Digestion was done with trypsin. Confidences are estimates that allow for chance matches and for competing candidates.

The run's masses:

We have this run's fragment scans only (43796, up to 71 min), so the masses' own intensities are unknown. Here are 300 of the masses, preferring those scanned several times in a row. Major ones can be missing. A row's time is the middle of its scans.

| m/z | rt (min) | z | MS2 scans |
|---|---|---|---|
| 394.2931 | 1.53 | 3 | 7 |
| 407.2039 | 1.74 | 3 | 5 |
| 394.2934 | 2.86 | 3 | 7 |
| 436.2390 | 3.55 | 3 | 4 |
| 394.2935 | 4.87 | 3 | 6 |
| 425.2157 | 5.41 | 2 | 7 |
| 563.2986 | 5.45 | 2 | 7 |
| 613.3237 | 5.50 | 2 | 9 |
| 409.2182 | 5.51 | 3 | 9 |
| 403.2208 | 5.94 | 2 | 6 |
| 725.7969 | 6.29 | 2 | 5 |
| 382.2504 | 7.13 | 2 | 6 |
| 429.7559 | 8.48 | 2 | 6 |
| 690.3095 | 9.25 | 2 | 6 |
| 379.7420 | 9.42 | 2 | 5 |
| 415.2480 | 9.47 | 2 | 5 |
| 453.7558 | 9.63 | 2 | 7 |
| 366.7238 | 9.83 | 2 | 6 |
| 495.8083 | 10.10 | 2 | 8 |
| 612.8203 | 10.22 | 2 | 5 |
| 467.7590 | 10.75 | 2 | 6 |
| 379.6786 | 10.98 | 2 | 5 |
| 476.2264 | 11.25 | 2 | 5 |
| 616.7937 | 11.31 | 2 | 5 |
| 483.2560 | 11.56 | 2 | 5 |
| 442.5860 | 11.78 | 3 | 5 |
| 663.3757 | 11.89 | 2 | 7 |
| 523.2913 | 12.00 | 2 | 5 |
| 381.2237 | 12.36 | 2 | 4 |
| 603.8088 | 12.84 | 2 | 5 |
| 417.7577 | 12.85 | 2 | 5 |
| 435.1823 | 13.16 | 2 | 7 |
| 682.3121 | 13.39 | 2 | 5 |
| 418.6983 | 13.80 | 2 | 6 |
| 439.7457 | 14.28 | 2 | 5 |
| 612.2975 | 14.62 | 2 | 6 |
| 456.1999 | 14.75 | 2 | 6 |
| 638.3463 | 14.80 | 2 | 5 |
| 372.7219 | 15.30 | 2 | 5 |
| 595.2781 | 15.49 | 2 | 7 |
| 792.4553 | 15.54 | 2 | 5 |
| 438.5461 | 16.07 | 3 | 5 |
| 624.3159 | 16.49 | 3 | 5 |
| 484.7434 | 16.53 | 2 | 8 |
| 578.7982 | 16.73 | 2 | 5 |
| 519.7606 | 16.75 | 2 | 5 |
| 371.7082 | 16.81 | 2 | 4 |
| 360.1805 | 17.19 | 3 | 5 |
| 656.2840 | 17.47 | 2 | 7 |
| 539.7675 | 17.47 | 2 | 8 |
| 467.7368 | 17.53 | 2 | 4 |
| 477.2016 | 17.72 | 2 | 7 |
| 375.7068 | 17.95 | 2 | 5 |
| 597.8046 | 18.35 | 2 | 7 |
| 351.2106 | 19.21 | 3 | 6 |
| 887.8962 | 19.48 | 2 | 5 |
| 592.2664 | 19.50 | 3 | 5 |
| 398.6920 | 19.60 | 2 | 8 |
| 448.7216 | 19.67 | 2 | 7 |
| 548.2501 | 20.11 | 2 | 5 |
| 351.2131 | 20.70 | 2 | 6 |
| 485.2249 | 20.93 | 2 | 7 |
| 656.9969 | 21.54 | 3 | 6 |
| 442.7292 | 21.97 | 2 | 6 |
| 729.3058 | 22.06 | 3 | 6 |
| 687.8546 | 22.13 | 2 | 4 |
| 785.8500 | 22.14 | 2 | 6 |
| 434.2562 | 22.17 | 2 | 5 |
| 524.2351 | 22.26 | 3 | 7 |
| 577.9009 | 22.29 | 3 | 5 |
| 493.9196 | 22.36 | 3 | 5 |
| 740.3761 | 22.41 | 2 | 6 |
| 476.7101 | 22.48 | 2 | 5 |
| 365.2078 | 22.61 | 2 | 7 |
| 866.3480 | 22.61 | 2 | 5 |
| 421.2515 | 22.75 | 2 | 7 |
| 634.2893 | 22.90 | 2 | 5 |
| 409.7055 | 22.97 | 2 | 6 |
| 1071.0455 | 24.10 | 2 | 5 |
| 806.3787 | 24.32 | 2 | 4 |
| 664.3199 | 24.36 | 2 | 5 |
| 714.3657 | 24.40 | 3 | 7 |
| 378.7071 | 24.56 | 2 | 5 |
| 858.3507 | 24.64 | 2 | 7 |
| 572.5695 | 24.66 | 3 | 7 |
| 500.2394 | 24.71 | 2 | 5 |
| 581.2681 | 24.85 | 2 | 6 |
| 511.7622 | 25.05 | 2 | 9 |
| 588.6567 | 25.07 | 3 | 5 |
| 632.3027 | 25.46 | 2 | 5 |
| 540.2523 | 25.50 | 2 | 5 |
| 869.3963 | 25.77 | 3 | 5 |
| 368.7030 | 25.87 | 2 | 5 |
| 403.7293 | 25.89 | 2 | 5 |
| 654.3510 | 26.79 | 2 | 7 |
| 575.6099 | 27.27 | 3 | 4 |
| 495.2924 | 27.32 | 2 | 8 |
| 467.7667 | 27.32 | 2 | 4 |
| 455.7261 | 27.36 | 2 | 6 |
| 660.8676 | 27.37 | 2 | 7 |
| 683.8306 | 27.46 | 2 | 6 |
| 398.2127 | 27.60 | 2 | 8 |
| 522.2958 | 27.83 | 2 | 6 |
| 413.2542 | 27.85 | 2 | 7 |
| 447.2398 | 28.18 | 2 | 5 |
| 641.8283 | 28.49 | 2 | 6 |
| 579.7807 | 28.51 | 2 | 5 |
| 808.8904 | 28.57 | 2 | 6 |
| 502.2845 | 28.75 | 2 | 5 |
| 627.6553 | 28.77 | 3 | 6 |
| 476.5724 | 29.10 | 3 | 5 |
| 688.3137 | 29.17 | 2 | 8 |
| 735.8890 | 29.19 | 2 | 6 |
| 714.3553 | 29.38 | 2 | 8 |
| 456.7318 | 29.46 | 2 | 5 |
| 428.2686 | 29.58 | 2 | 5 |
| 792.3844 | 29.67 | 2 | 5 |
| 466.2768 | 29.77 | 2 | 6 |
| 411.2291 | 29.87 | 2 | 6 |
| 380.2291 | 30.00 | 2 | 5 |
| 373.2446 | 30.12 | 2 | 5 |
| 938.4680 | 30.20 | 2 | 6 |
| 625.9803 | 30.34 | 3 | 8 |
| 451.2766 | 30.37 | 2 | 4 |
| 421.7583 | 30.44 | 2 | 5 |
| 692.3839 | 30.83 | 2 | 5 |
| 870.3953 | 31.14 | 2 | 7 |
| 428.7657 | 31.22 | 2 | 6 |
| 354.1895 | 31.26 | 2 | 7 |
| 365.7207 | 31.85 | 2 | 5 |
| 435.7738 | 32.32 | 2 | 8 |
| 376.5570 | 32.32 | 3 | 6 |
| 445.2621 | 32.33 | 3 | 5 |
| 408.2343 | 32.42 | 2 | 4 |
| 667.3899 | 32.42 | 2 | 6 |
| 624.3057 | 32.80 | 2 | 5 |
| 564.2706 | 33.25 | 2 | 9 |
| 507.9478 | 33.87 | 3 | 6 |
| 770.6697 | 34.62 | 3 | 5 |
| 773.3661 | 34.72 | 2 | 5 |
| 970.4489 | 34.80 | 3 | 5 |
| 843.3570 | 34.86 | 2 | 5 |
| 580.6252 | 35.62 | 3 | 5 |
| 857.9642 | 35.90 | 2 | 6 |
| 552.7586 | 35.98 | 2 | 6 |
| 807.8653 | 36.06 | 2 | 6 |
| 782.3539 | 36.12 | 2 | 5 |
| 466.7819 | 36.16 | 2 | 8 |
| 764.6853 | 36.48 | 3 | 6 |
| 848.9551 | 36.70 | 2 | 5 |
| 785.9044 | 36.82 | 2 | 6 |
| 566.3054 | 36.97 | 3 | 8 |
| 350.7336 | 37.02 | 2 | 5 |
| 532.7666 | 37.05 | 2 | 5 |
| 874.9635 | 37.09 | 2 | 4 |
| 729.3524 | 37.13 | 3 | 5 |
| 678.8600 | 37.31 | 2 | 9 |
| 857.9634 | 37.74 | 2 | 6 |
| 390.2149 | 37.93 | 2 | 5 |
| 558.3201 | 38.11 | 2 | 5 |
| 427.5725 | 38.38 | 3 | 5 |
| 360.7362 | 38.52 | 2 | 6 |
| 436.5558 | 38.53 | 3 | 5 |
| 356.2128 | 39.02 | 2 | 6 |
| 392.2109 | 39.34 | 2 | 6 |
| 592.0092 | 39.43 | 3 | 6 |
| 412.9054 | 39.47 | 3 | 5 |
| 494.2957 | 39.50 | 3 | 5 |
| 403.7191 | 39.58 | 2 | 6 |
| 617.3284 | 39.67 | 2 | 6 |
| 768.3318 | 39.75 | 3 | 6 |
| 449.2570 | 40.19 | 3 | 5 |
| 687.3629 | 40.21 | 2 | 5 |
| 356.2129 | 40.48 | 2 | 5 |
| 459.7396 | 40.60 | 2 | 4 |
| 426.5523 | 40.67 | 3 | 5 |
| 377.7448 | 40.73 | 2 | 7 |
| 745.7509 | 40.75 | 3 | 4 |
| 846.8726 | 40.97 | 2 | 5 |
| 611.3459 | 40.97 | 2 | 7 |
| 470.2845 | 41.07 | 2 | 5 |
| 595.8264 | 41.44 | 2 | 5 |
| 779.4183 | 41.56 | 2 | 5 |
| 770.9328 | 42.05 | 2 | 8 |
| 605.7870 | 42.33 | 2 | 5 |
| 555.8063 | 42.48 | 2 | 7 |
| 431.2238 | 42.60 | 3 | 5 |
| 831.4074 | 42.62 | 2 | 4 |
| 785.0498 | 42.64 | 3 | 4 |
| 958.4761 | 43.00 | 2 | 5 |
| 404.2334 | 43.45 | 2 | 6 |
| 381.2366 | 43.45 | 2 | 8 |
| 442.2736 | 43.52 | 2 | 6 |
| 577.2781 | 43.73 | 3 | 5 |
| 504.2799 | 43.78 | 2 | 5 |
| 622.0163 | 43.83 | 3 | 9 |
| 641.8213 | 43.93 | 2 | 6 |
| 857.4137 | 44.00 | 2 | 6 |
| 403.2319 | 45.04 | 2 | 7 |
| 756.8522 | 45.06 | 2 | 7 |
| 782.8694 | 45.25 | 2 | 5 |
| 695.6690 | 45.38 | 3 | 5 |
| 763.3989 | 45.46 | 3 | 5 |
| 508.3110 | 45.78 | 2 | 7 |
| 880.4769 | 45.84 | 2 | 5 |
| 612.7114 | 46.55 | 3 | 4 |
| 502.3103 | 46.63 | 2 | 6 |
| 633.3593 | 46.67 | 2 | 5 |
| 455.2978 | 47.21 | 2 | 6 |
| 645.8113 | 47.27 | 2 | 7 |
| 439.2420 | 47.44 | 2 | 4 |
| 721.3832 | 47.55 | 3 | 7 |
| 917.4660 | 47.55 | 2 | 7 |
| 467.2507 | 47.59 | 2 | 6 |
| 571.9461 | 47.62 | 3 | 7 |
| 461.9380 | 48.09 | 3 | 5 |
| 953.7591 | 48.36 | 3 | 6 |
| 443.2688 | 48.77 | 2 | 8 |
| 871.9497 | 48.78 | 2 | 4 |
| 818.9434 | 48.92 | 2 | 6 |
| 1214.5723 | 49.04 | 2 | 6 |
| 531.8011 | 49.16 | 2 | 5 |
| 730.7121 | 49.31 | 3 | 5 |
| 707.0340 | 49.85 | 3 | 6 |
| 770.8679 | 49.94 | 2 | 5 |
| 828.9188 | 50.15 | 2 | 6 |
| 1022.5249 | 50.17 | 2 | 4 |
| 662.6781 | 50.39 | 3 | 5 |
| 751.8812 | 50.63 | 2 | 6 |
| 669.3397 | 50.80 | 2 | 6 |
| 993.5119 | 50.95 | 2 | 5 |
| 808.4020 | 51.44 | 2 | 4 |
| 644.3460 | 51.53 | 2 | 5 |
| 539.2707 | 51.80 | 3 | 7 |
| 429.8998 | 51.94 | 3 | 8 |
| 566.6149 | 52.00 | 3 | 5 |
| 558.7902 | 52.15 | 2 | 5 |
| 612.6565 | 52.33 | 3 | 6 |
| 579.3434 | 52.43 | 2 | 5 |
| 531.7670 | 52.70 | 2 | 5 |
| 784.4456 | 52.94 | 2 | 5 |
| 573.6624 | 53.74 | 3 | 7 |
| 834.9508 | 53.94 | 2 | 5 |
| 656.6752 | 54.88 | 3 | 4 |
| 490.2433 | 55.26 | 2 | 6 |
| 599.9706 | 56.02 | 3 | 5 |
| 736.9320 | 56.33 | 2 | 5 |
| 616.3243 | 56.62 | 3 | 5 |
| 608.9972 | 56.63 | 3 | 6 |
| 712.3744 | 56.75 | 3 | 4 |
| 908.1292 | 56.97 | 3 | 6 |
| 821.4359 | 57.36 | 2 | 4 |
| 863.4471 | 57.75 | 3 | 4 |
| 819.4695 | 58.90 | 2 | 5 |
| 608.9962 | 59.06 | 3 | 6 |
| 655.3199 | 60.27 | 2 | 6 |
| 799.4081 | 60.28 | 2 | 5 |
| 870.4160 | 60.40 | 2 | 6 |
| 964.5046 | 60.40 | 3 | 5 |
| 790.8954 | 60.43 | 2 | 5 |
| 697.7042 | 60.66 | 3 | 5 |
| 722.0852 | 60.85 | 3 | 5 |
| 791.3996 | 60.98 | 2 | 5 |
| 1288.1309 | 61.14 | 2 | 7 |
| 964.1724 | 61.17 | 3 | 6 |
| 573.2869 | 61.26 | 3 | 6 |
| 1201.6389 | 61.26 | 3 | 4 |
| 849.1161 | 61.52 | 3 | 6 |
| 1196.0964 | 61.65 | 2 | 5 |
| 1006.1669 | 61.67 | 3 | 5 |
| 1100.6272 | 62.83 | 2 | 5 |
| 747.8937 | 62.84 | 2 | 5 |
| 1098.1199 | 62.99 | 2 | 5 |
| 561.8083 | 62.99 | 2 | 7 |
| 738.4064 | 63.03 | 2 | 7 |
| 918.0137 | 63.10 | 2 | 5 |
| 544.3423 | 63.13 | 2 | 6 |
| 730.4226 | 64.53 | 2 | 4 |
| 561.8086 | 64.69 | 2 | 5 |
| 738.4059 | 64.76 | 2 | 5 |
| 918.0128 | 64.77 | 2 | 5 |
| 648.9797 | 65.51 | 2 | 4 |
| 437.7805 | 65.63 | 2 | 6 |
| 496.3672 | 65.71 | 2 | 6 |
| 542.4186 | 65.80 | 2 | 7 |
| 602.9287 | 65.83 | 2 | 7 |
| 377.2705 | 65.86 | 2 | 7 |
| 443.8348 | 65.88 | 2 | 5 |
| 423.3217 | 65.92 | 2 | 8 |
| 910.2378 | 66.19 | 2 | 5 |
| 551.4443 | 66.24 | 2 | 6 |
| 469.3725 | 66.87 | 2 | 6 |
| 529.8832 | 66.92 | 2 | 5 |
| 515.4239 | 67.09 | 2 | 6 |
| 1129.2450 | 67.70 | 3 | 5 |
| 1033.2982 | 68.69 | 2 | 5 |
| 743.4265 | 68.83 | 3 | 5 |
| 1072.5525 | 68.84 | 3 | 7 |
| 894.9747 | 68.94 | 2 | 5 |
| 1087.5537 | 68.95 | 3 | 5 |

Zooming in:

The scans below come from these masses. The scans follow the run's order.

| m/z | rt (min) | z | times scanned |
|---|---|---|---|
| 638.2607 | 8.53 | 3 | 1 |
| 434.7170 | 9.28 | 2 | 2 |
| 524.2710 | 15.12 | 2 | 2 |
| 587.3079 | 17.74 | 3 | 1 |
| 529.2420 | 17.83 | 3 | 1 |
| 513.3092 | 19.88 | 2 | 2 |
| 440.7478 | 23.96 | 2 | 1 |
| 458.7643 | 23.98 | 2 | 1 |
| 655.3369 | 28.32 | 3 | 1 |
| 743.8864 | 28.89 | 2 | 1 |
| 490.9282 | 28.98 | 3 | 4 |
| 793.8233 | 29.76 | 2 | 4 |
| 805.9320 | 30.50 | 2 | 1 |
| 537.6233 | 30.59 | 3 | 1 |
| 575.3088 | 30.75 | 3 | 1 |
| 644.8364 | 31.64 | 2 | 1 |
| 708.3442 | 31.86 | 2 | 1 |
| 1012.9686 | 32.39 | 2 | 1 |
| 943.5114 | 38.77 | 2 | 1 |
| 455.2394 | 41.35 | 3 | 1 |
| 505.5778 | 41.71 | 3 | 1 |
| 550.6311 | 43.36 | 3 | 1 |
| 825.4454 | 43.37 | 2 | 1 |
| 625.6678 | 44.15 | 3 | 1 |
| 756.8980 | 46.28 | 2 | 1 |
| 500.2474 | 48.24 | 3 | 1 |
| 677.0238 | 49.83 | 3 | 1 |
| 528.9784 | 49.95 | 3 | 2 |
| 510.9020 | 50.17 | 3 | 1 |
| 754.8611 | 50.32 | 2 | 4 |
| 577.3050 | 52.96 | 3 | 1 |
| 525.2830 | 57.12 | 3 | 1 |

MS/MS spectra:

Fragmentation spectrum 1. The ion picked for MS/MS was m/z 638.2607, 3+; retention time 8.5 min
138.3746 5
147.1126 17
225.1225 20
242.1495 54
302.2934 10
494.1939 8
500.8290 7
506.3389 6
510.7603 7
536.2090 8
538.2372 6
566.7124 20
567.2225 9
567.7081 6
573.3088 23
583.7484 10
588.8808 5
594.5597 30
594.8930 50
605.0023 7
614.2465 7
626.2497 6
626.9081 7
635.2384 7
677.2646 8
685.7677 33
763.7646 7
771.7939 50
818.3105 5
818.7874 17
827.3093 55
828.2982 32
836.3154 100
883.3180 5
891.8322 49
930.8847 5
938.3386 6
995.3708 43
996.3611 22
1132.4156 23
Annotation: y1 (147.1126), b2-NH3 (225.1225), b2 (242.1495), y5 (536.2090), y11++ (566.7124), y12-H2O++ (626.2497), y12++ (635.2384), y13-NH3++ (677.2646), y13++ (685.7677), y15++ (771.7939), y16-H2O++ (827.3093), y16++ (836.3154), y17-NH3++ (891.8322), y9 (938.3386), y10 (995.3708), y11 (1132.4156)
Putative IDs:
- LQEGDTHHGGC[Carbamidomethyl]GQC[Carbamidomethyl]GGDK - firm

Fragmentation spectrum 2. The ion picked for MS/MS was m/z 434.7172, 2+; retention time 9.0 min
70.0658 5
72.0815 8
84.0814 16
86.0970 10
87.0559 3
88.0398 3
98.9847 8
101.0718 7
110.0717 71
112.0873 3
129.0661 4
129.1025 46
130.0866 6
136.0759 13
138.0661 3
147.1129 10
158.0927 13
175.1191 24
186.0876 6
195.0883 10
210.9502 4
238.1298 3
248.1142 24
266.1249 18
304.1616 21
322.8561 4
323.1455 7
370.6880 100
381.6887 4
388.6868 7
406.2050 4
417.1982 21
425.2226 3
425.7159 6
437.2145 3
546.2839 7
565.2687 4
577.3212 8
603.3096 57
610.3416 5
Annotation: imm. L/I (86.0970), a2 (101.0718), imm. H (110.0717), imm. R-NH3 (112.0873), b2 (129.0661), y1-NH3 (158.0927), y1 (175.1191), int(HG) (195.0883), a3 (238.1298), b3-H2O (248.1142), b3 (266.1249), y2 (304.1616), b4 (323.1455), y6++ (370.6880), y7++ (406.2050), parent-H2O++ (425.7159), int(HGLE) (437.2145), y4 (546.2839), b6 (565.2687), y5 (603.3096)
Putative IDs:
- GAHGLEER - tentative
- GAHGIEER - tentative
The I/L forms fit the peaks equally well.

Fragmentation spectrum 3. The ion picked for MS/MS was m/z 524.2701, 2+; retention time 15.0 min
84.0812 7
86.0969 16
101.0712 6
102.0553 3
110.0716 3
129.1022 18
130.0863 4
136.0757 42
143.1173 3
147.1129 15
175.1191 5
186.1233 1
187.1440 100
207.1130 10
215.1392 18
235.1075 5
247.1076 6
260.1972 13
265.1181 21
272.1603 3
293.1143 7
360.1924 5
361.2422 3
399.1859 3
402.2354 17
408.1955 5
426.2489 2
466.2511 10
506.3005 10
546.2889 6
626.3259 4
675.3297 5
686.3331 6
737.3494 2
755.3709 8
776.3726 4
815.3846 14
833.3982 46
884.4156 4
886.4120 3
Annotation: imm. K-NH3 (84.0812), imm. L/I (86.0969), imm. E (102.0553), y1-H2O (129.1022), y1-NH3 (130.0863), y1 (147.1129), a2 (187.1440), b2 (215.1392), b3 (272.1603), y4 (402.2354), y9-H2O++ (408.1955), y6 (546.2889), y7 (675.3297), y8 (776.3726), y9-H2O (815.3846), y9 (833.3982)
Putative IDs:
- TIGTEGSPGTK - good

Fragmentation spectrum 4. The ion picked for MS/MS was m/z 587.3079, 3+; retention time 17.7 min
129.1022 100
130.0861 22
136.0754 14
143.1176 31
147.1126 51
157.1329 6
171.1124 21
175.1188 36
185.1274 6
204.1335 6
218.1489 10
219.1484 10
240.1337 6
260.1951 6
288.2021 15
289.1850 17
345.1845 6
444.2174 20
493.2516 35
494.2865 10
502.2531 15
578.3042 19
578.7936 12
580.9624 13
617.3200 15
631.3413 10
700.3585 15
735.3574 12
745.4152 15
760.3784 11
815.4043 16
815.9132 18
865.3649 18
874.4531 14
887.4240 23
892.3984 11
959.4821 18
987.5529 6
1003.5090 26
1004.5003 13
Annotation: y1-H2O (129.1022), y1-NH3 (130.0861), y1 (147.1126), y2 (218.1489), y3 (289.1850), parent-NH3+++ (580.9624), y6 (631.3413), b6 (700.3585), b13++ (735.3574), y7 (760.3784), y15++ (815.4043), y15++ 13C (815.9132), y9 (959.4821)
Putative IDs:
- KANEEKVAQENLDAAK picked at isotope +2 - firm

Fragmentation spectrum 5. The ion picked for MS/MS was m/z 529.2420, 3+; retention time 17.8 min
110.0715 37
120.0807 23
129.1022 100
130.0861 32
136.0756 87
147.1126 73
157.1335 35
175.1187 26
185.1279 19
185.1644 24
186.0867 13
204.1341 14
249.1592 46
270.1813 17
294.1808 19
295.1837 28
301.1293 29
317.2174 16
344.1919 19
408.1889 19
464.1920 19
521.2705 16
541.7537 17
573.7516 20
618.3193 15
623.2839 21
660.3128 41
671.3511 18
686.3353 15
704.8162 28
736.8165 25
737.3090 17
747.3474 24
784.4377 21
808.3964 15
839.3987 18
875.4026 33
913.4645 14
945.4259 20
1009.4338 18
Annotation: imm. H (110.0715), y1-H2O (129.1022), y1-NH3 (130.0861), imm. Y (136.0756), y1 (147.1126), a2 (249.1592), y4-CH4SO (344.1919), y4 (408.1889), int(YYH) (464.1920), y10-CH4SO++ (541.7537), y10++ (573.7516), y12-CH4SO++ (704.8162), y12++ (736.8165), y9 (1009.4338)
Putative IDs:
- IYYHHSDYVGGM[Oxidation]K - good

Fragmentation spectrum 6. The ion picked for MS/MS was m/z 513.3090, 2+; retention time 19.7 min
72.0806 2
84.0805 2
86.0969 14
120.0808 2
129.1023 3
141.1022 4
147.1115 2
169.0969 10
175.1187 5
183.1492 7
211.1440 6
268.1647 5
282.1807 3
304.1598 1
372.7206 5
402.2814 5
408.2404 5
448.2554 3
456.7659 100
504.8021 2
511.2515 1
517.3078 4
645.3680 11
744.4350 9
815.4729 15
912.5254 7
Annotation: imm. V (72.0806), imm. K-NH3 (84.0805), imm. L/I (86.0969), int(PA-CO) (141.1022), int(PA) (169.0969), y1 (175.1187), a2 (183.1492), b2 (211.1440), int(PAV) (268.1647), b3 (282.1807), y6++ (372.7206), y3 (402.2814), y7++ (408.2404), y8-NH3++ (448.2554), y8++ (456.7659), int(PAVQD) (511.2515), y4 (517.3078), y5 (645.3680), y6 (744.4350), y7 (815.4729), y8 (912.5254)
Putative IDs:
- IPAVQDKVR - firm

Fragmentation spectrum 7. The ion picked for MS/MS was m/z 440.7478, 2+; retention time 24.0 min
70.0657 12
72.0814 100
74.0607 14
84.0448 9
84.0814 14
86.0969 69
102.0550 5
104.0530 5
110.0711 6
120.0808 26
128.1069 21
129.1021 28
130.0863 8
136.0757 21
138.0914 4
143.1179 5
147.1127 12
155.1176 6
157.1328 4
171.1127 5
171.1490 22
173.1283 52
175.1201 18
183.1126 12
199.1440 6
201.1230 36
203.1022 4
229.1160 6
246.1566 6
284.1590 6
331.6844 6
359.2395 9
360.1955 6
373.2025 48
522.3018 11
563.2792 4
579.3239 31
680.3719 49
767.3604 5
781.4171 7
Annotation: imm. V (72.0814), imm. T (74.0607), imm. L/I (86.0969), imm. Y (136.0757), a2 (173.1283), y1 (175.1201), b2-H2O (183.1126), b2 (201.1230), int(TT) (203.1022), y2 (246.1566), b3-H2O (284.1590), y6-H2O++ (331.6844), y3 (359.2395), y4 (522.3018), y5 (579.3239), y6 (680.3719), y7 (781.4171)
Putative IDs:
- VTTGYLAR - firm

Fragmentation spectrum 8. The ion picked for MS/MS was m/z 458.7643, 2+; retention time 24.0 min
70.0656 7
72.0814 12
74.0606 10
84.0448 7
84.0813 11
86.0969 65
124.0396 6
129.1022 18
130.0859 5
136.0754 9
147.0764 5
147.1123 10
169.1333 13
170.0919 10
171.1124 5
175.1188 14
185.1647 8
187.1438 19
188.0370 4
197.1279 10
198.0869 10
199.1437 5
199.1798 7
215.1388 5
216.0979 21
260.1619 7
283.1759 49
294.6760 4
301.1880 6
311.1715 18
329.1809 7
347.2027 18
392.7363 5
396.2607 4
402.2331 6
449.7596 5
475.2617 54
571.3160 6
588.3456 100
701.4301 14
Annotation: imm. T (74.0606), imm. Q-NH3 (84.0448), imm. L/I (86.0969), y1 (175.1188), int(TI-CO) (187.1438), int(TI-H2O) (197.1279), b3-H2O (198.0869), int(TI) (215.1388), b3 (216.0979), y5++ (294.6760), a4 (301.1880), b4-H2O (311.1715), b4 (329.1809), y3 (347.2027), y7-H2O++ (392.7363), parent-H2O++ (449.7596), y4 (475.2617), y5-NH3 (571.3160), y5 (588.3456), y6 (701.4301)
Putative IDs:
- GGTILQTAR - firm

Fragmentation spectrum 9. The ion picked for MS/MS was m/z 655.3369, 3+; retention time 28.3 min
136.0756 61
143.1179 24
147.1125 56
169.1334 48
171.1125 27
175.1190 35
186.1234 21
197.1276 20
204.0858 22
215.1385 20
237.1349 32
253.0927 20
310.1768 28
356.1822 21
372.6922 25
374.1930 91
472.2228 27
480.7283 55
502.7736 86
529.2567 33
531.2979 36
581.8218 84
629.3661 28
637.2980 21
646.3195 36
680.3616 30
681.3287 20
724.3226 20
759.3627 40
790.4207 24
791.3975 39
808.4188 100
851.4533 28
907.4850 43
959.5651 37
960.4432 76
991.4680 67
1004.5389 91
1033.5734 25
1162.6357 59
Annotation: imm. Y (136.0756), y1 (147.1125), int(PV-CO) (169.1334), int(PV) (197.1276), b2 (237.1349), y2 (310.1768), b3-H2O (356.1822), b7++ (372.6922), b3 (374.1930), b9++ (480.7283), y8++ (502.7736), b10++ (529.2567), y5 (680.3616), y6-NH3 (791.3975), y6 (808.4188), y7 (907.4850), b9 (960.4432), y8 (1004.5389)
Putative IDs:
- VHHPSVSTDPVQQELYK - firm

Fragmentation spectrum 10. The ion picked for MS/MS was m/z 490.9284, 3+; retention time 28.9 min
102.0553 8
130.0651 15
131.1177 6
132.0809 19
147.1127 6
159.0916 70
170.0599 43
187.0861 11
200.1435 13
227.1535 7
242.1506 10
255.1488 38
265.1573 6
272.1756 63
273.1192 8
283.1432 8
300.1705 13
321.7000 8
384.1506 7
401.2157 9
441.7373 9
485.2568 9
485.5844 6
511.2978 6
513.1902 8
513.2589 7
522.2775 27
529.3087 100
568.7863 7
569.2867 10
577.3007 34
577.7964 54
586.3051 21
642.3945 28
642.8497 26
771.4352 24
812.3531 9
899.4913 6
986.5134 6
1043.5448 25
Annotation: imm. E (102.0553), y1 (147.1127), imm. W (159.0916), int(LQ) (242.1506), y4++ (265.1573), a2 (272.1756), int(QGS) (273.1192), b2 (300.1705), y5++ (321.7000), y7-NH3++ (441.7373), b4 (485.2568), y4-H2O (511.2978), y9++ (522.2775), y4 (529.3087), y10-H2O++ (577.3007), y10-NH3++ (577.7964), y10++ (586.3051), y5 (642.3945), y11++ (642.8497), y6 (771.4352), b7-NH3 (812.3531), y7 (899.4913), y8 (986.5134), y9 (1043.5448)
Putative IDs:
- WLQGSQELPREK - firm

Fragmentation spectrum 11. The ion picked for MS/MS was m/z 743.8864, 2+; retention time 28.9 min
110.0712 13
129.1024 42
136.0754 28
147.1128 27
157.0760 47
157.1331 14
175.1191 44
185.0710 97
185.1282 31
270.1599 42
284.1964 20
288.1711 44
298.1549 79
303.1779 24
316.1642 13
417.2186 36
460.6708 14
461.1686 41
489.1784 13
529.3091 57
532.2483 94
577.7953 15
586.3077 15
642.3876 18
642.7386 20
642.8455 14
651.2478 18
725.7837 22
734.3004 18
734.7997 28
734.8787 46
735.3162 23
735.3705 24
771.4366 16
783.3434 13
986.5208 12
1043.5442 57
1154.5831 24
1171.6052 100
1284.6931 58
Compared with scan 10, this peptide measures about 15.99 Da heavier. Shared peaks include scan 10's y1, y4, y5, y6, y8, y9, y10++ and y11++. Moved by the same mass: that scan's b2 to 316.1642.
Annotation: y1-H2O (129.1024), y1 (147.1128), a2 (288.1711), b2-H2O (298.1549), b2 (316.1642), y4 (529.3091), y10-NH3++ (577.7953), y10++ (586.3077), y5 (642.3876), y11++ (642.8455), parent-H2O++ (734.8787), parent-NH3++ (735.3705), y6 (771.4366), y8 (986.5208), y9 (1043.5442), y10-NH3 (1154.5831), y10 (1171.6052), y11 (1284.6931)
Putative IDs:
- W[Oxidation]LQGSQELPREK - good

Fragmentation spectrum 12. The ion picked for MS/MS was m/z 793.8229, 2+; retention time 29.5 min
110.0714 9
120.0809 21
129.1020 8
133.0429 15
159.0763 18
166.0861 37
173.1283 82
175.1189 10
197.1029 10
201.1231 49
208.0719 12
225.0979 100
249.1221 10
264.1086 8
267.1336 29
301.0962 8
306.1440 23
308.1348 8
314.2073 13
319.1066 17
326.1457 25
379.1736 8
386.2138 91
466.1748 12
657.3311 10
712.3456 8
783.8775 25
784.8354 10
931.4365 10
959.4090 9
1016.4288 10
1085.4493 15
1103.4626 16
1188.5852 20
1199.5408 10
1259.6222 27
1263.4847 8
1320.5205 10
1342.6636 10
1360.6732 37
Annotation: imm. H (110.0714), imm. F (120.0809), imm. C(cam) (133.0429), int(GT) (159.0763), y1 (166.0861), a2 (173.1283), b2 (201.1231), y2-H2O (249.1221), y2 (267.1336), int(C[Carbamidomethyl]GT-H2O) (301.0962), y3-H2O (306.1440), b3 (314.2073), int(C[Carbamidomethyl]GT) (319.1066), y4-H2O (466.1748), b6 (712.3456), b8 (959.4090), b9 (1016.4288), b10-H2O (1085.4493), b10 (1103.4626), b11 (1263.4847), b12 (1320.5205)
Putative IDs:
- TVLM[Oxidation]NHC[Carbamidomethyl]SGSC[Carbamidomethyl]GTF - good

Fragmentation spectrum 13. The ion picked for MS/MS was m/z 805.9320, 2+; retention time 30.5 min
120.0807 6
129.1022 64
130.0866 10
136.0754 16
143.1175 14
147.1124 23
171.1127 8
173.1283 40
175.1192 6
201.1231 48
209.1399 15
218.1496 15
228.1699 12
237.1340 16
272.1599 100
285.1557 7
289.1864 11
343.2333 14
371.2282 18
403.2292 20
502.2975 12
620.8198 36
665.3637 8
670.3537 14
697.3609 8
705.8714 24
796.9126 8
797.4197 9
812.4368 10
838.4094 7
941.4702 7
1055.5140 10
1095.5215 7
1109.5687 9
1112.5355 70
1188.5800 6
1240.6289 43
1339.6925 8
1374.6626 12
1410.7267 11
Annotation: imm. F (120.0807), y1-H2O (129.1022), y1-NH3 (130.0866), imm. Y (136.0754), int(VA-CO) (143.1175), y1 (147.1124), int(VA) (171.1127), a2 (173.1283), b2 (201.1231), y2 (218.1496), int(VK) (228.1699), b3 (272.1599), int(VNA) (285.1557), y3 (289.1864), a4 (343.2333), b4 (371.2282), y4 (403.2292), y5 (502.2975), y11++ (620.8198), y6 (665.3637), y12++ (670.3537), b13++ (697.3609), y13++ (705.8714), parent-NH3++ (797.4197), y7 (812.4368), y8 (941.4702), y9 (1055.5140), b10 (1109.5687), y10 (1112.5355), y11 (1240.6289), y12 (1339.6925), y13 (1410.7267)
Putative IDs:
- TVAVKGNEFYVNAAK - firm

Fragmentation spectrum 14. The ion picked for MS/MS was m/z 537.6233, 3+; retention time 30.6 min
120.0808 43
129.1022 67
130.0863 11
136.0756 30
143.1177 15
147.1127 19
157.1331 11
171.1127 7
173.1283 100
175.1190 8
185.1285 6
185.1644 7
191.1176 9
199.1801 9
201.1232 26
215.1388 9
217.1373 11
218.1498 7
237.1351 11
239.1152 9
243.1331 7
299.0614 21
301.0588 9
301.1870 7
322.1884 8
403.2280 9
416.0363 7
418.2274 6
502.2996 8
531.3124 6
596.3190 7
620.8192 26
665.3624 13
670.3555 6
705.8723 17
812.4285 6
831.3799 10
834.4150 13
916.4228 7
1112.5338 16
The same neutral mass as scan 13, in a different charge state and at about the same time. Recurring here: scan 13's y4, y5, y6, y7, y10, y11++, y12++ and y13++.
Annotation: imm. F (120.0808), y1-H2O (129.1022), y1-NH3 (130.0863), imm. Y (136.0756), int(VA-CO) (143.1177), y1 (147.1127), int(VA) (171.1127), a2 (173.1283), b2 (201.1232), y2 (218.1498), y4 (403.2280), y5 (502.2996), y11++ (620.8192), y6 (665.3624), y12++ (670.3555), y13++ (705.8723), y7 (812.4285), y10 (1112.5338)
Putative IDs:
- TVAVKGNEFYVNAAK - firm

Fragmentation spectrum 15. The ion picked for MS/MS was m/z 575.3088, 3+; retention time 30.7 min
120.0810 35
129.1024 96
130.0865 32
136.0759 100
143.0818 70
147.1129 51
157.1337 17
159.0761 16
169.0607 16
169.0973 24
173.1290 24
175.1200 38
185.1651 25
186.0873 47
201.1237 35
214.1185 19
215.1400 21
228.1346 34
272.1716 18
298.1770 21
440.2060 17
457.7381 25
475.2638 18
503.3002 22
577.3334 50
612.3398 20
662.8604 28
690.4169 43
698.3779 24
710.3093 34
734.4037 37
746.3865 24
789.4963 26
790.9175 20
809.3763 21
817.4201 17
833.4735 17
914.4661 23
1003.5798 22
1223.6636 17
Annotation: y1-H2O (129.1024), y1-NH3 (130.0865), imm. Y (136.0759), b2 (143.0818), y1 (147.1129), int(TG) (159.0761), int(AN) (186.0873), b3 (214.1185), y6 (577.3334), y12++ (612.3398), y13++ (662.8604), y7 (690.4169), y14++ (698.3779), y16++ (790.9175), y10 (1003.5798), y12 (1223.6636)
Putative IDs:
- AAANATGYDVVLGTGSKK picked at isotope +1 - firm

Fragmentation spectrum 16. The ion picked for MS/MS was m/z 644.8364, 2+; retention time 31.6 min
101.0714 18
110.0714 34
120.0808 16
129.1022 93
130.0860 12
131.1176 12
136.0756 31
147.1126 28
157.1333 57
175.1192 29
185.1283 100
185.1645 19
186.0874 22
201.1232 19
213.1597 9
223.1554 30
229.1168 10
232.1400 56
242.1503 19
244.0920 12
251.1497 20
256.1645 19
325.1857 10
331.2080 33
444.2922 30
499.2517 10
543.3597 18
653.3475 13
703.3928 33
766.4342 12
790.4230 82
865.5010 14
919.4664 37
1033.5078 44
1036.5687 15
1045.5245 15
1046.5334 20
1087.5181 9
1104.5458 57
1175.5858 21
Annotation: a2 (157.1333), y1 (175.1192), b2 (185.1283), int(VI-CO) (185.1645), int(AN) (186.0874), int(VI) (213.1597), y2 (232.1400), int(NE) (244.0920), b3 (256.1645), y3 (331.2080), y4 (444.2922), b5 (499.2517), y5 (543.3597), y6 (703.3928), y7 (790.4230), y8 (919.4664), y9 (1033.5078), y10-NH3 (1087.5181), y10 (1104.5458), y11 (1175.5858)
Putative IDs:
- IAANESC[Carbamidomethyl]VIVGR - firm

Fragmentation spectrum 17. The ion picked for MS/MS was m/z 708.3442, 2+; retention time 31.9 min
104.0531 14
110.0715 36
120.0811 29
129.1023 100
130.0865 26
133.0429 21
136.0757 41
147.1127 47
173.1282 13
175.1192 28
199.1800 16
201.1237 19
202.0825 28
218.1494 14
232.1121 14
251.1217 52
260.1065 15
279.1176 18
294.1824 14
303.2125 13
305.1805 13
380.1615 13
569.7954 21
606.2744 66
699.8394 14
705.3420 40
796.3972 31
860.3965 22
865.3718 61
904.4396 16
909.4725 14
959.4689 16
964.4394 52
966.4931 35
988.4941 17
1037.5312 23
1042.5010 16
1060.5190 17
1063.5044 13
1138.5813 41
Annotation: no assignments
Putative IDs: none found

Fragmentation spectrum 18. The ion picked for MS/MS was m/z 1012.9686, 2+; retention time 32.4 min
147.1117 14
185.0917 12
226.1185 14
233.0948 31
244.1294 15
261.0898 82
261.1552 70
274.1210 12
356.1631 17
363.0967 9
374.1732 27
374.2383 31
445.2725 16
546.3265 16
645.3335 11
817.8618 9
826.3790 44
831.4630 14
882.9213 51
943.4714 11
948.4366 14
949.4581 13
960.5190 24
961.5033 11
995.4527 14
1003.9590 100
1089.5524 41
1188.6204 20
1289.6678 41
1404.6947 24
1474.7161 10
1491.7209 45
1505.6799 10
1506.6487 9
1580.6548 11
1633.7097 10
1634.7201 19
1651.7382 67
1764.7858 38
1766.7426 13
Annotation: y1 (147.1117), a2 (233.0948), y2-NH3 (244.1294), b2 (261.0898), y2 (261.1552), int(IC[Carbamidomethyl]) (274.1210), b3-H2O (356.1631), int(C[Carbamidomethyl]SD) (363.0967), b3 (374.1732), y3 (374.2383), y4 (445.2725), y5 (546.3265), y11++ (645.3335), y14-NH3++ (817.8618), y14++ (826.3790), y7 (831.4630), y15++ (882.9213), y8-NH3 (943.4714), y16++ (948.4366), y8 (960.5190), parent-H2O++ (1003.9590), y9 (1089.5524), y10 (1188.6204), y11 (1289.6678), y12 (1404.6947), y13-NH3 (1474.7161), y13 (1491.7209), b13 (1580.6548), y14-NH3 (1634.7201), y14 (1651.7382), b15 (1764.7858)
Putative IDs:
- EMIC[Carbamidomethyl]SDTVEERETALNK - firm

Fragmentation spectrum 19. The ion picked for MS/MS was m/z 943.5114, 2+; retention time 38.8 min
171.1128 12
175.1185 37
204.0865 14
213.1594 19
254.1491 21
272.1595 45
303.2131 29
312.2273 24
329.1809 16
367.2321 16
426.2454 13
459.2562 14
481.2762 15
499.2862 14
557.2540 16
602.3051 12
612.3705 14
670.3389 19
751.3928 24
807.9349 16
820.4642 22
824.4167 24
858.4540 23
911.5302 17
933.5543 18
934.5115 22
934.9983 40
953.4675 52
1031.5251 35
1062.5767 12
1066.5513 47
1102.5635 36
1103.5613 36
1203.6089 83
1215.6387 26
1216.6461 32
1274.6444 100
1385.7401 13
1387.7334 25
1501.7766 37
Annotation: b2 (171.1128), y1 (175.1185), b3-H2O (254.1491), b3 (272.1595), y2 (303.2131), int(TIN) (329.1809), b4-H2O (367.2321), b5-H2O (481.2762), b5 (499.2862), y9++ (602.3051), b6 (612.3705), y12++ (751.3928), y13++ (807.9349), b8 (820.4642), y6 (824.4167), y14++ (858.4540), b9 (933.5543), parent-H2O++ (934.5115), parent-NH3++ (934.9983), y7 (953.4675), y8 (1066.5513), y9 (1203.6089), y10 (1274.6444), y11 (1387.7334), y12 (1501.7766)
Putative IDs:
- GITINIAHIEYQTEKR - firm

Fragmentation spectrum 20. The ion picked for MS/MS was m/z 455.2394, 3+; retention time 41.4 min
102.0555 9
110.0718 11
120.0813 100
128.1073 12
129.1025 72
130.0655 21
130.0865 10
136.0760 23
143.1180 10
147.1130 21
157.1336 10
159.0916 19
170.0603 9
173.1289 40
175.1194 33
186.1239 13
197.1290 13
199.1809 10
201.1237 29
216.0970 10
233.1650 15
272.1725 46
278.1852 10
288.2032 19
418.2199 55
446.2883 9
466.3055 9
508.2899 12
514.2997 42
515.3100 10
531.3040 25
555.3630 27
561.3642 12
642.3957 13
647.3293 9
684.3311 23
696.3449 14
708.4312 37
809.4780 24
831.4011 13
Annotation: imm. E (102.0555), imm. F (120.0813), y1 (175.1194), b2 (216.0970), y2 (288.2032), y4 (514.2997), y5 (642.3957)
Putative IDs:
- TNMDFLKPEIR - firm

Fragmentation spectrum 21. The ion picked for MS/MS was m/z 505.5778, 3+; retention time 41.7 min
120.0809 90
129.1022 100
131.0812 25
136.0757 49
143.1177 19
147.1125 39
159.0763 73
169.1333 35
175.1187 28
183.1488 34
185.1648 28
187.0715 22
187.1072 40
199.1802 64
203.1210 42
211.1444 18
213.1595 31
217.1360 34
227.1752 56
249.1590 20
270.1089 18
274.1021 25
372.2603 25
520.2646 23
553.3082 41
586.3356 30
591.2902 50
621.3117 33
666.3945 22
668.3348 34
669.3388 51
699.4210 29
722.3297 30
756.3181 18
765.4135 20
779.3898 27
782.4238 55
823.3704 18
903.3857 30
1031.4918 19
Annotation: imm. F (120.0809), y1-H2O (129.1022), a2 (131.0812), y1 (147.1125), b2 (159.0763), int(GDP) (270.1089), b3 (274.1021), y10++ (621.3117), y6 (756.3181), y7 (903.3857), y8 (1031.4918)
Putative IDs:
- TGDPIKFAFDM[Oxidation]EK - firm

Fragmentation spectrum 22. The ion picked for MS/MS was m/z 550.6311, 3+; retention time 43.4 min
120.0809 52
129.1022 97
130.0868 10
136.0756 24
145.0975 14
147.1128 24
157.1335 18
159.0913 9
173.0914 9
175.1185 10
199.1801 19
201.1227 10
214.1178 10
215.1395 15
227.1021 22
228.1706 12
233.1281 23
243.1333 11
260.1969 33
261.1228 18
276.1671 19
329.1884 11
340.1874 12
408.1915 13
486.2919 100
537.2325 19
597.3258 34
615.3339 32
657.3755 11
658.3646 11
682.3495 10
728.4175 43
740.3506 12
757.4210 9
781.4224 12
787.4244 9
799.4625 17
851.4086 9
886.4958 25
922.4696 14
Annotation: imm. F (120.0809), y1-H2O (129.1022), y1-NH3 (130.0868), imm. Y (136.0756), y1 (147.1128), int(IE-CO) (215.1395), int(EP) (227.1021), b2 (228.1706), int(PY-CO) (233.1281), int(IE) (243.1333), y2 (260.1969), int(PY) (261.1228), int(IEP) (340.1874), int(PYF) (408.1915), y4 (486.2919), int(PYFE) (537.2325), y5-H2O (597.3258), y5 (615.3339), y6 (728.4175), y7 (799.4625), y8 (886.4958), b8 (922.4696)
Putative IDs:
- VKPYFESAIEPELK - firm

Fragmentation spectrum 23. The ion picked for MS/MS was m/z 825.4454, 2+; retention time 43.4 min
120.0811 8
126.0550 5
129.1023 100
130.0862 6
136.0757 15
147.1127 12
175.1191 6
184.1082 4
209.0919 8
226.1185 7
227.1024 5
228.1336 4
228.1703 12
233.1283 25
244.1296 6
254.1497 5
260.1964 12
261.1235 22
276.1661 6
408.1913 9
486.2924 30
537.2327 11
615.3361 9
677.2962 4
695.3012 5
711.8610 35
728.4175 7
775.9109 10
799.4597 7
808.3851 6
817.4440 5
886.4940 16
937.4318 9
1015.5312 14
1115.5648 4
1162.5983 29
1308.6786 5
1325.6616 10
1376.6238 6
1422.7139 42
The same neutral mass as scan 22, at another charge and at about the same time. The peaks in common include that scan's b2, y1, y2, y4, y5, y6, y7 and y8.
Annotation: imm. F (120.0811), y1-H2O (129.1023), y1-NH3 (130.0862), imm. Y (136.0757), y1 (147.1127), int(EP-H2O) (209.0919), int(EP) (227.1024), b2 (228.1703), int(PY-CO) (233.1283), y2 (260.1964), int(PY) (261.1235), int(PYF) (408.1913), y4 (486.2924), int(PYFE) (537.2327), y5 (615.3361), int(PYFESA) (695.3012), y12++ (711.8610), y6 (728.4175), y13++ (775.9109), y7 (799.4597), y8 (886.4940), y9 (1015.5312), y10 (1162.5983), y11 (1325.6616), y12 (1422.7139)
Putative IDs:
- VKPYFESAIEPELK - firm

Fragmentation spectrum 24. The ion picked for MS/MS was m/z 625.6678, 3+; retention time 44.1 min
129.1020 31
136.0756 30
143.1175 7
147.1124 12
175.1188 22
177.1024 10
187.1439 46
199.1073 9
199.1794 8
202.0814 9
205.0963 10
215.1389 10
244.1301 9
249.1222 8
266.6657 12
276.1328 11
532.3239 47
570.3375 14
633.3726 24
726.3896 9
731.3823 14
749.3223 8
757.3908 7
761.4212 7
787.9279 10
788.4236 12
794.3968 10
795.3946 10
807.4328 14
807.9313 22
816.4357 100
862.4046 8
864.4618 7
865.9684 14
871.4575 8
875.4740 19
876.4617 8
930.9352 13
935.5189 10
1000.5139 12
Annotation: y1 (175.1188), int(GF-CO) (177.1024), int(TP) (199.1073), int(GF) (205.0963), b3 (244.1301), y4++ (266.6657), y4 (532.3239), b6 (570.3375), y5 (633.3726), y13++ (731.3823), y6 (761.4212), y14++ (787.9279), y14++ 13C (788.4236), y15-H2O++ (807.4328), y15-NH3++ (807.9313), y15++ (816.4357), y16++ (865.9684), y8 (875.4740), b10 (1000.5139)
Putative IDs:
- SGVGLRPGFEGGQTPLFR - firm

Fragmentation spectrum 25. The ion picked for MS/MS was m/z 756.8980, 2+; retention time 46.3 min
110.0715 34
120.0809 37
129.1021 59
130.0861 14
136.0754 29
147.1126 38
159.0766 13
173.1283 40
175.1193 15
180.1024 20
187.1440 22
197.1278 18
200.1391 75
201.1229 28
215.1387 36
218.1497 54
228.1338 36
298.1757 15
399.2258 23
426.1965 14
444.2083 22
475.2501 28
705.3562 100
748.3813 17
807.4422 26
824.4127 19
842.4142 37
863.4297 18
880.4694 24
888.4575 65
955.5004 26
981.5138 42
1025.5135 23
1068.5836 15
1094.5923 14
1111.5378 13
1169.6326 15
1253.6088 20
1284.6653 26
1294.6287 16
Annotation: imm. H (110.0715), y1 (175.1193), a2 (201.1229), b4-H2O (426.1965), b4 (444.2083), y8-H2O (880.4694), y9 (955.5004), y10 (1068.5836), y11 (1169.6326)
Putative IDs:
- LDNTLGGTSEVIHR picked at isotope +1 - fair

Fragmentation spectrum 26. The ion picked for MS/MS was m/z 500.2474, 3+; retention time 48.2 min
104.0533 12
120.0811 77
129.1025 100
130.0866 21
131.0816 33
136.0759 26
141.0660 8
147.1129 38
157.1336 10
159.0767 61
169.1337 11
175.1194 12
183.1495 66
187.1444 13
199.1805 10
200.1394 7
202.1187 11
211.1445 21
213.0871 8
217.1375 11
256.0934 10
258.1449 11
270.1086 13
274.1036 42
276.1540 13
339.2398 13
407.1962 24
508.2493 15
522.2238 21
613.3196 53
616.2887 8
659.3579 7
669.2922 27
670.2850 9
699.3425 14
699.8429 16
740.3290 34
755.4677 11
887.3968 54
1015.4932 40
Relative to scan 21, this peptide measures about 15.99 Da lighter. Recurring here: that scan's b2, b3 and y1. Moved by the same mass, divided by the ion's charge: scan 21's y6 to 740.3290, y7 to 887.3968, y8 to 1015.4932, y10++ to 613.3196.
Annotation: imm. M (104.0533), imm. F (120.0811), y1-H2O (129.1025), y1-NH3 (130.0866), a2 (131.0816), b2-H2O (141.0660), y1 (147.1129), b2 (159.0767), int(PI-CO) (183.1495), int(PI) (211.1445), int(DP) (213.0871), b3-H2O (256.0934), y2-H2O (258.1449), int(GDP) (270.1086), b3 (274.1036), y2 (276.1540), int(PIK) (339.2398), y3 (407.1962), y8++ (508.2493), y4 (522.2238), y10++ (613.3196), y5 (669.2922), y12++ (699.3425), y12++ 13C (699.8429), y6 (740.3290), y7 (887.3968), y8 (1015.4932)
Putative IDs:
- TGDPIKFAFDMEK - firm

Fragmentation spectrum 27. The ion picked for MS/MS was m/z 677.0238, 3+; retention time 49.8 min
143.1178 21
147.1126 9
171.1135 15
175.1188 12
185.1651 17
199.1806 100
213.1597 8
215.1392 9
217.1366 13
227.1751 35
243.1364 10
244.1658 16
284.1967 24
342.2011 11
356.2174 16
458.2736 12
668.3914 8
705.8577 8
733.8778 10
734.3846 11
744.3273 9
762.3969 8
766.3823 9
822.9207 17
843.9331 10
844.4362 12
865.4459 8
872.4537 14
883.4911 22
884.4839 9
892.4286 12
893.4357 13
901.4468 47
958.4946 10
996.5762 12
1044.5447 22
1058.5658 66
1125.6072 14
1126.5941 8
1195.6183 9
Annotation: y1 (175.1188), a2 (199.1806), b2 (227.1751), b3 (342.2011), y4 (458.2736), y12++ (705.8577), y13++ (762.3969), y14++ (843.9331), y14++ 13C (844.4362), y15-H2O++ (892.4286), y15++ (901.4468), y9 (1058.5658), y10 (1195.6183)
Putative IDs:
- LIDYINTHPDFIQPVSR picked at isotope +1 - firm

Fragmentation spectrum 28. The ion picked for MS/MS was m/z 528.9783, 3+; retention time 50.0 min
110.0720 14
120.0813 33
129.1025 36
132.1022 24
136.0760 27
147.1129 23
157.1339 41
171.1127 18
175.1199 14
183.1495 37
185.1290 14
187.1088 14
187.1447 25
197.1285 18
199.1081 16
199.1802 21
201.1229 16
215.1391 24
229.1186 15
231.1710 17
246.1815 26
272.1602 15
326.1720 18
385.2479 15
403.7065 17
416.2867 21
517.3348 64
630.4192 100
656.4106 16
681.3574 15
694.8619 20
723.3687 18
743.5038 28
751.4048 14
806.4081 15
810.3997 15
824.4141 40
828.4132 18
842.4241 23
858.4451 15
Annotation: y1-H2O (129.1025), y1 (147.1129), b2 (197.1285), y2 (246.1815), int(TAV) (272.1602), int(LTAV) (385.2479), y4 (416.2867), y5 (517.3348), y6 (630.4192), b8-H2O (723.3687), y7 (743.5038), b9-H2O (824.4141), b9 (842.4241)
Putative IDs:
- VPTPTGSTTILTAVVK - good

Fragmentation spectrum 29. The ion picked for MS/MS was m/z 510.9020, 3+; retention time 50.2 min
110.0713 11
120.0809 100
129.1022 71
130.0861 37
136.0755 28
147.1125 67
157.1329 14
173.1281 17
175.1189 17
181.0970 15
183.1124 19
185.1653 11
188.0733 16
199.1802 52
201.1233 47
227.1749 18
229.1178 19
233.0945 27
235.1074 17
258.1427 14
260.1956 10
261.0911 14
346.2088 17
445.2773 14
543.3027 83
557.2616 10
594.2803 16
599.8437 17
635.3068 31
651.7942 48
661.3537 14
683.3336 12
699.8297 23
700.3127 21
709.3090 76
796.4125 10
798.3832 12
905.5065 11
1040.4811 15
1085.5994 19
Annotation: imm. F (120.0809), y1-H2O (129.1022), y1-NH3 (130.0861), y1 (147.1125), a2 (201.1233), b2 (229.1178), y2-NH3 (258.1427), y3 (346.2088), y4 (445.2773), y10++ (594.2803), y11++ (651.7942), y6 (661.3537), y12++ (709.3090), y9 (1040.4811)
Putative IDs:
- LDDFDELSEVAQK, carrying a sodium ion in place of a proton (+21.982 Da) at an undetermined site - good

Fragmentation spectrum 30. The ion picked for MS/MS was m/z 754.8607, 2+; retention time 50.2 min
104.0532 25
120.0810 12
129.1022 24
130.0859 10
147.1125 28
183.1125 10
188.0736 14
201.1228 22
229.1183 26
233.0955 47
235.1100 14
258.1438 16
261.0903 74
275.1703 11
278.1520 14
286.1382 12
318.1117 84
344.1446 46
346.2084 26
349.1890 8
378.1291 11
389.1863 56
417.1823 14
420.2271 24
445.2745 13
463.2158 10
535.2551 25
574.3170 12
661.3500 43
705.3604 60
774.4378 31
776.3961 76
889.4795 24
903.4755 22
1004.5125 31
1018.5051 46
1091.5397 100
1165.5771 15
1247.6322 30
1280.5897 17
Relative to scan 29, the neutral mass is about 21.98 Da lighter. The peaks in common include scan 29's b2, y1, y3, y4 and y6. Moved by the same mass: that scan's y9 to 1018.5051.
Annotation: imm. F (120.0810), y1-H2O (129.1022), y1-NH3 (130.0859), y1 (147.1125), a2 (201.1228), b2 (229.1183), y2-NH3 (258.1438), y2 (275.1703), b3 (344.1446), y3 (346.2084), int(DDF) (378.1291), y4 (445.2745), y5 (574.3170), y6 (661.3500), y7 (774.4378), y8 (903.4755), y9 (1018.5051), y10 (1165.5771), y11 (1280.5897)
Putative IDs:
- LDDFDELSEVAQK - firm

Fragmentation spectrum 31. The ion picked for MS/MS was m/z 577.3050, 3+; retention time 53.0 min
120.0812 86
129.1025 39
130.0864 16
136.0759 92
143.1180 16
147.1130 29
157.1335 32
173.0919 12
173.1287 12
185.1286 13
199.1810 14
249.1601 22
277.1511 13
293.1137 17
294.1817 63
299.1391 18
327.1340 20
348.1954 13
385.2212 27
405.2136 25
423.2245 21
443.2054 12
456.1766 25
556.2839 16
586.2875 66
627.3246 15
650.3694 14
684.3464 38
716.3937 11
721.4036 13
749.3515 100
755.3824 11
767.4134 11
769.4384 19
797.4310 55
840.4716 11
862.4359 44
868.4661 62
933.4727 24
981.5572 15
Annotation: imm. F (120.0812), y1-H2O (129.1025), y1-NH3 (130.0864), imm. Y (136.0759), y1 (147.1130), int(LA-CO) (157.1335), int(LA) (185.1286), int(YE) (293.1137), y2 (294.1817), int(YY-CO) (299.1391), int(YY) (327.1340), y3-H2O (405.2136), y3 (423.2245), b4 (443.2054), int(YYE) (456.1766), b5 (556.2839), y4 (586.2875), b6 (627.3246), b7 (684.3464), y5 (749.3515), a8 (769.4384), b8 (797.4310), a9 (840.4716), y6 (862.4359), b9 (868.4661), y7 (933.4727), b10 (981.5572)
Putative IDs:
- FTGHLAGLALYYEFK - firm

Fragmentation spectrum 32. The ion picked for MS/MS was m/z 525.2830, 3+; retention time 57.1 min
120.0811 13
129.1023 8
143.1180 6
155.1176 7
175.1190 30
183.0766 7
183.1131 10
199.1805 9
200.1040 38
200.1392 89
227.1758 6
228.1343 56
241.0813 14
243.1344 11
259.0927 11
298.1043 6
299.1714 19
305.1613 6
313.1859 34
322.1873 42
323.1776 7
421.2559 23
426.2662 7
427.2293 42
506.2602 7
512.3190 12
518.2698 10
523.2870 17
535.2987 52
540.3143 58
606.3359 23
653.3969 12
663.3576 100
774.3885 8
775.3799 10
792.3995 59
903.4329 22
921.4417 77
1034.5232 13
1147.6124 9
Annotation: imm. F (120.0811), y1 (175.1190), int(LI-CO) (199.1805), int(AQ) (200.1040), a2 (200.1392), int(LI) (227.1758), b2 (228.1343), int(EE-H2O) (241.0813), int(IE) (243.1344), int(EE) (259.0927), b3 (299.1714), y2-NH3 (305.1613), int(IAQ) (313.1859), y2 (322.1873), y3 (421.2559), b4 (427.2293), a5 (512.3190), y4-NH3 (518.2698), b5-NH3 (523.2870), y4 (535.2987), b5 (540.3143), y5 (606.3359), b6 (653.3969), y6 (663.3576), y7-H2O (774.3885), y7-NH3 (775.3799), y7 (792.3995), y8-H2O (903.4329), y8 (921.4417), y9 (1034.5232), y10 (1147.6124)
Putative IDs:
- NIAQLIEEGANVFR - firm

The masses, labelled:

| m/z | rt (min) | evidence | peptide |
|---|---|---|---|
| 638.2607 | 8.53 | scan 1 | LQEGDTHHGGC[Carbamidomethyl]GQC[Carbamidomethyl]GGDK |
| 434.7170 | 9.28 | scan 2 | GAHGLEER (I or L uncertain) |
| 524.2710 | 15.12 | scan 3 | TIGTEGSPGTK |
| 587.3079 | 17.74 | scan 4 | KANEEKVAQENLDAAK picked at isotope +2 |
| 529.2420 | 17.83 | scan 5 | IYYHHSDYVGGM[Oxidation]K |
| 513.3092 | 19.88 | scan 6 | IPAVQDKVR |
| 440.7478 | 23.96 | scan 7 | VTTGYLAR |
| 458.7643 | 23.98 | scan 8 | GGTILQTAR |
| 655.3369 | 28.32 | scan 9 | VHHPSVSTDPVQQELYK |
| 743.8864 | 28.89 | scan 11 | W[Oxidation]LQGSQELPREK |
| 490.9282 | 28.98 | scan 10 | WLQGSQELPREK |
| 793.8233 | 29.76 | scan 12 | TVLM[Oxidation]NHC[Carbamidomethyl]SGSC[Carbamidomethyl]GTF |
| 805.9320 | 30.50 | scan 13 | TVAVKGNEFYVNAAK |
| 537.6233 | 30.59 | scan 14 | TVAVKGNEFYVNAAK |
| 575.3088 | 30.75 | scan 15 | AAANATGYDVVLGTGSKK picked at isotope +1 |
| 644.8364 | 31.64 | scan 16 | IAANESC[Carbamidomethyl]VIVGR |
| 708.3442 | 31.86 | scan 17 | unlabelled |
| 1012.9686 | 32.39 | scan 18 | EMIC[Carbamidomethyl]SDTVEERETALNK |
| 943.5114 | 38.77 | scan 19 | GITINIAHIEYQTEKR |
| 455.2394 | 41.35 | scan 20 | TNMDFLKPEIR |
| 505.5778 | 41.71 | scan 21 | TGDPIKFAFDM[Oxidation]EK |
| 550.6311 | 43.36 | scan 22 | VKPYFESAIEPELK |
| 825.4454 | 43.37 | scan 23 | VKPYFESAIEPELK |
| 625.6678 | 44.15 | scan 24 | SGVGLRPGFEGGQTPLFR |
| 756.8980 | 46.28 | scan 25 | LDNTLGGTSEVIHR picked at isotope +1 (uncertain) |
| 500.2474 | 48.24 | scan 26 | TGDPIKFAFDMEK |
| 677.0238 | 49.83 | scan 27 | LIDYINTHPDFIQPVSR picked at isotope +1 |
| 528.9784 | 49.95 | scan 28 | VPTPTGSTTILTAVVK |
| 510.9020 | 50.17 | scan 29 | LDDFDELSEVAQK + a sodium ion in place of a proton (+21.982 Da) (site open) |
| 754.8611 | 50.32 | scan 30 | LDDFDELSEVAQK |
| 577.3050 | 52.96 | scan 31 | FTGHLAGLALYYEFK |
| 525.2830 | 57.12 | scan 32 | NIAQLIEEGANVFR |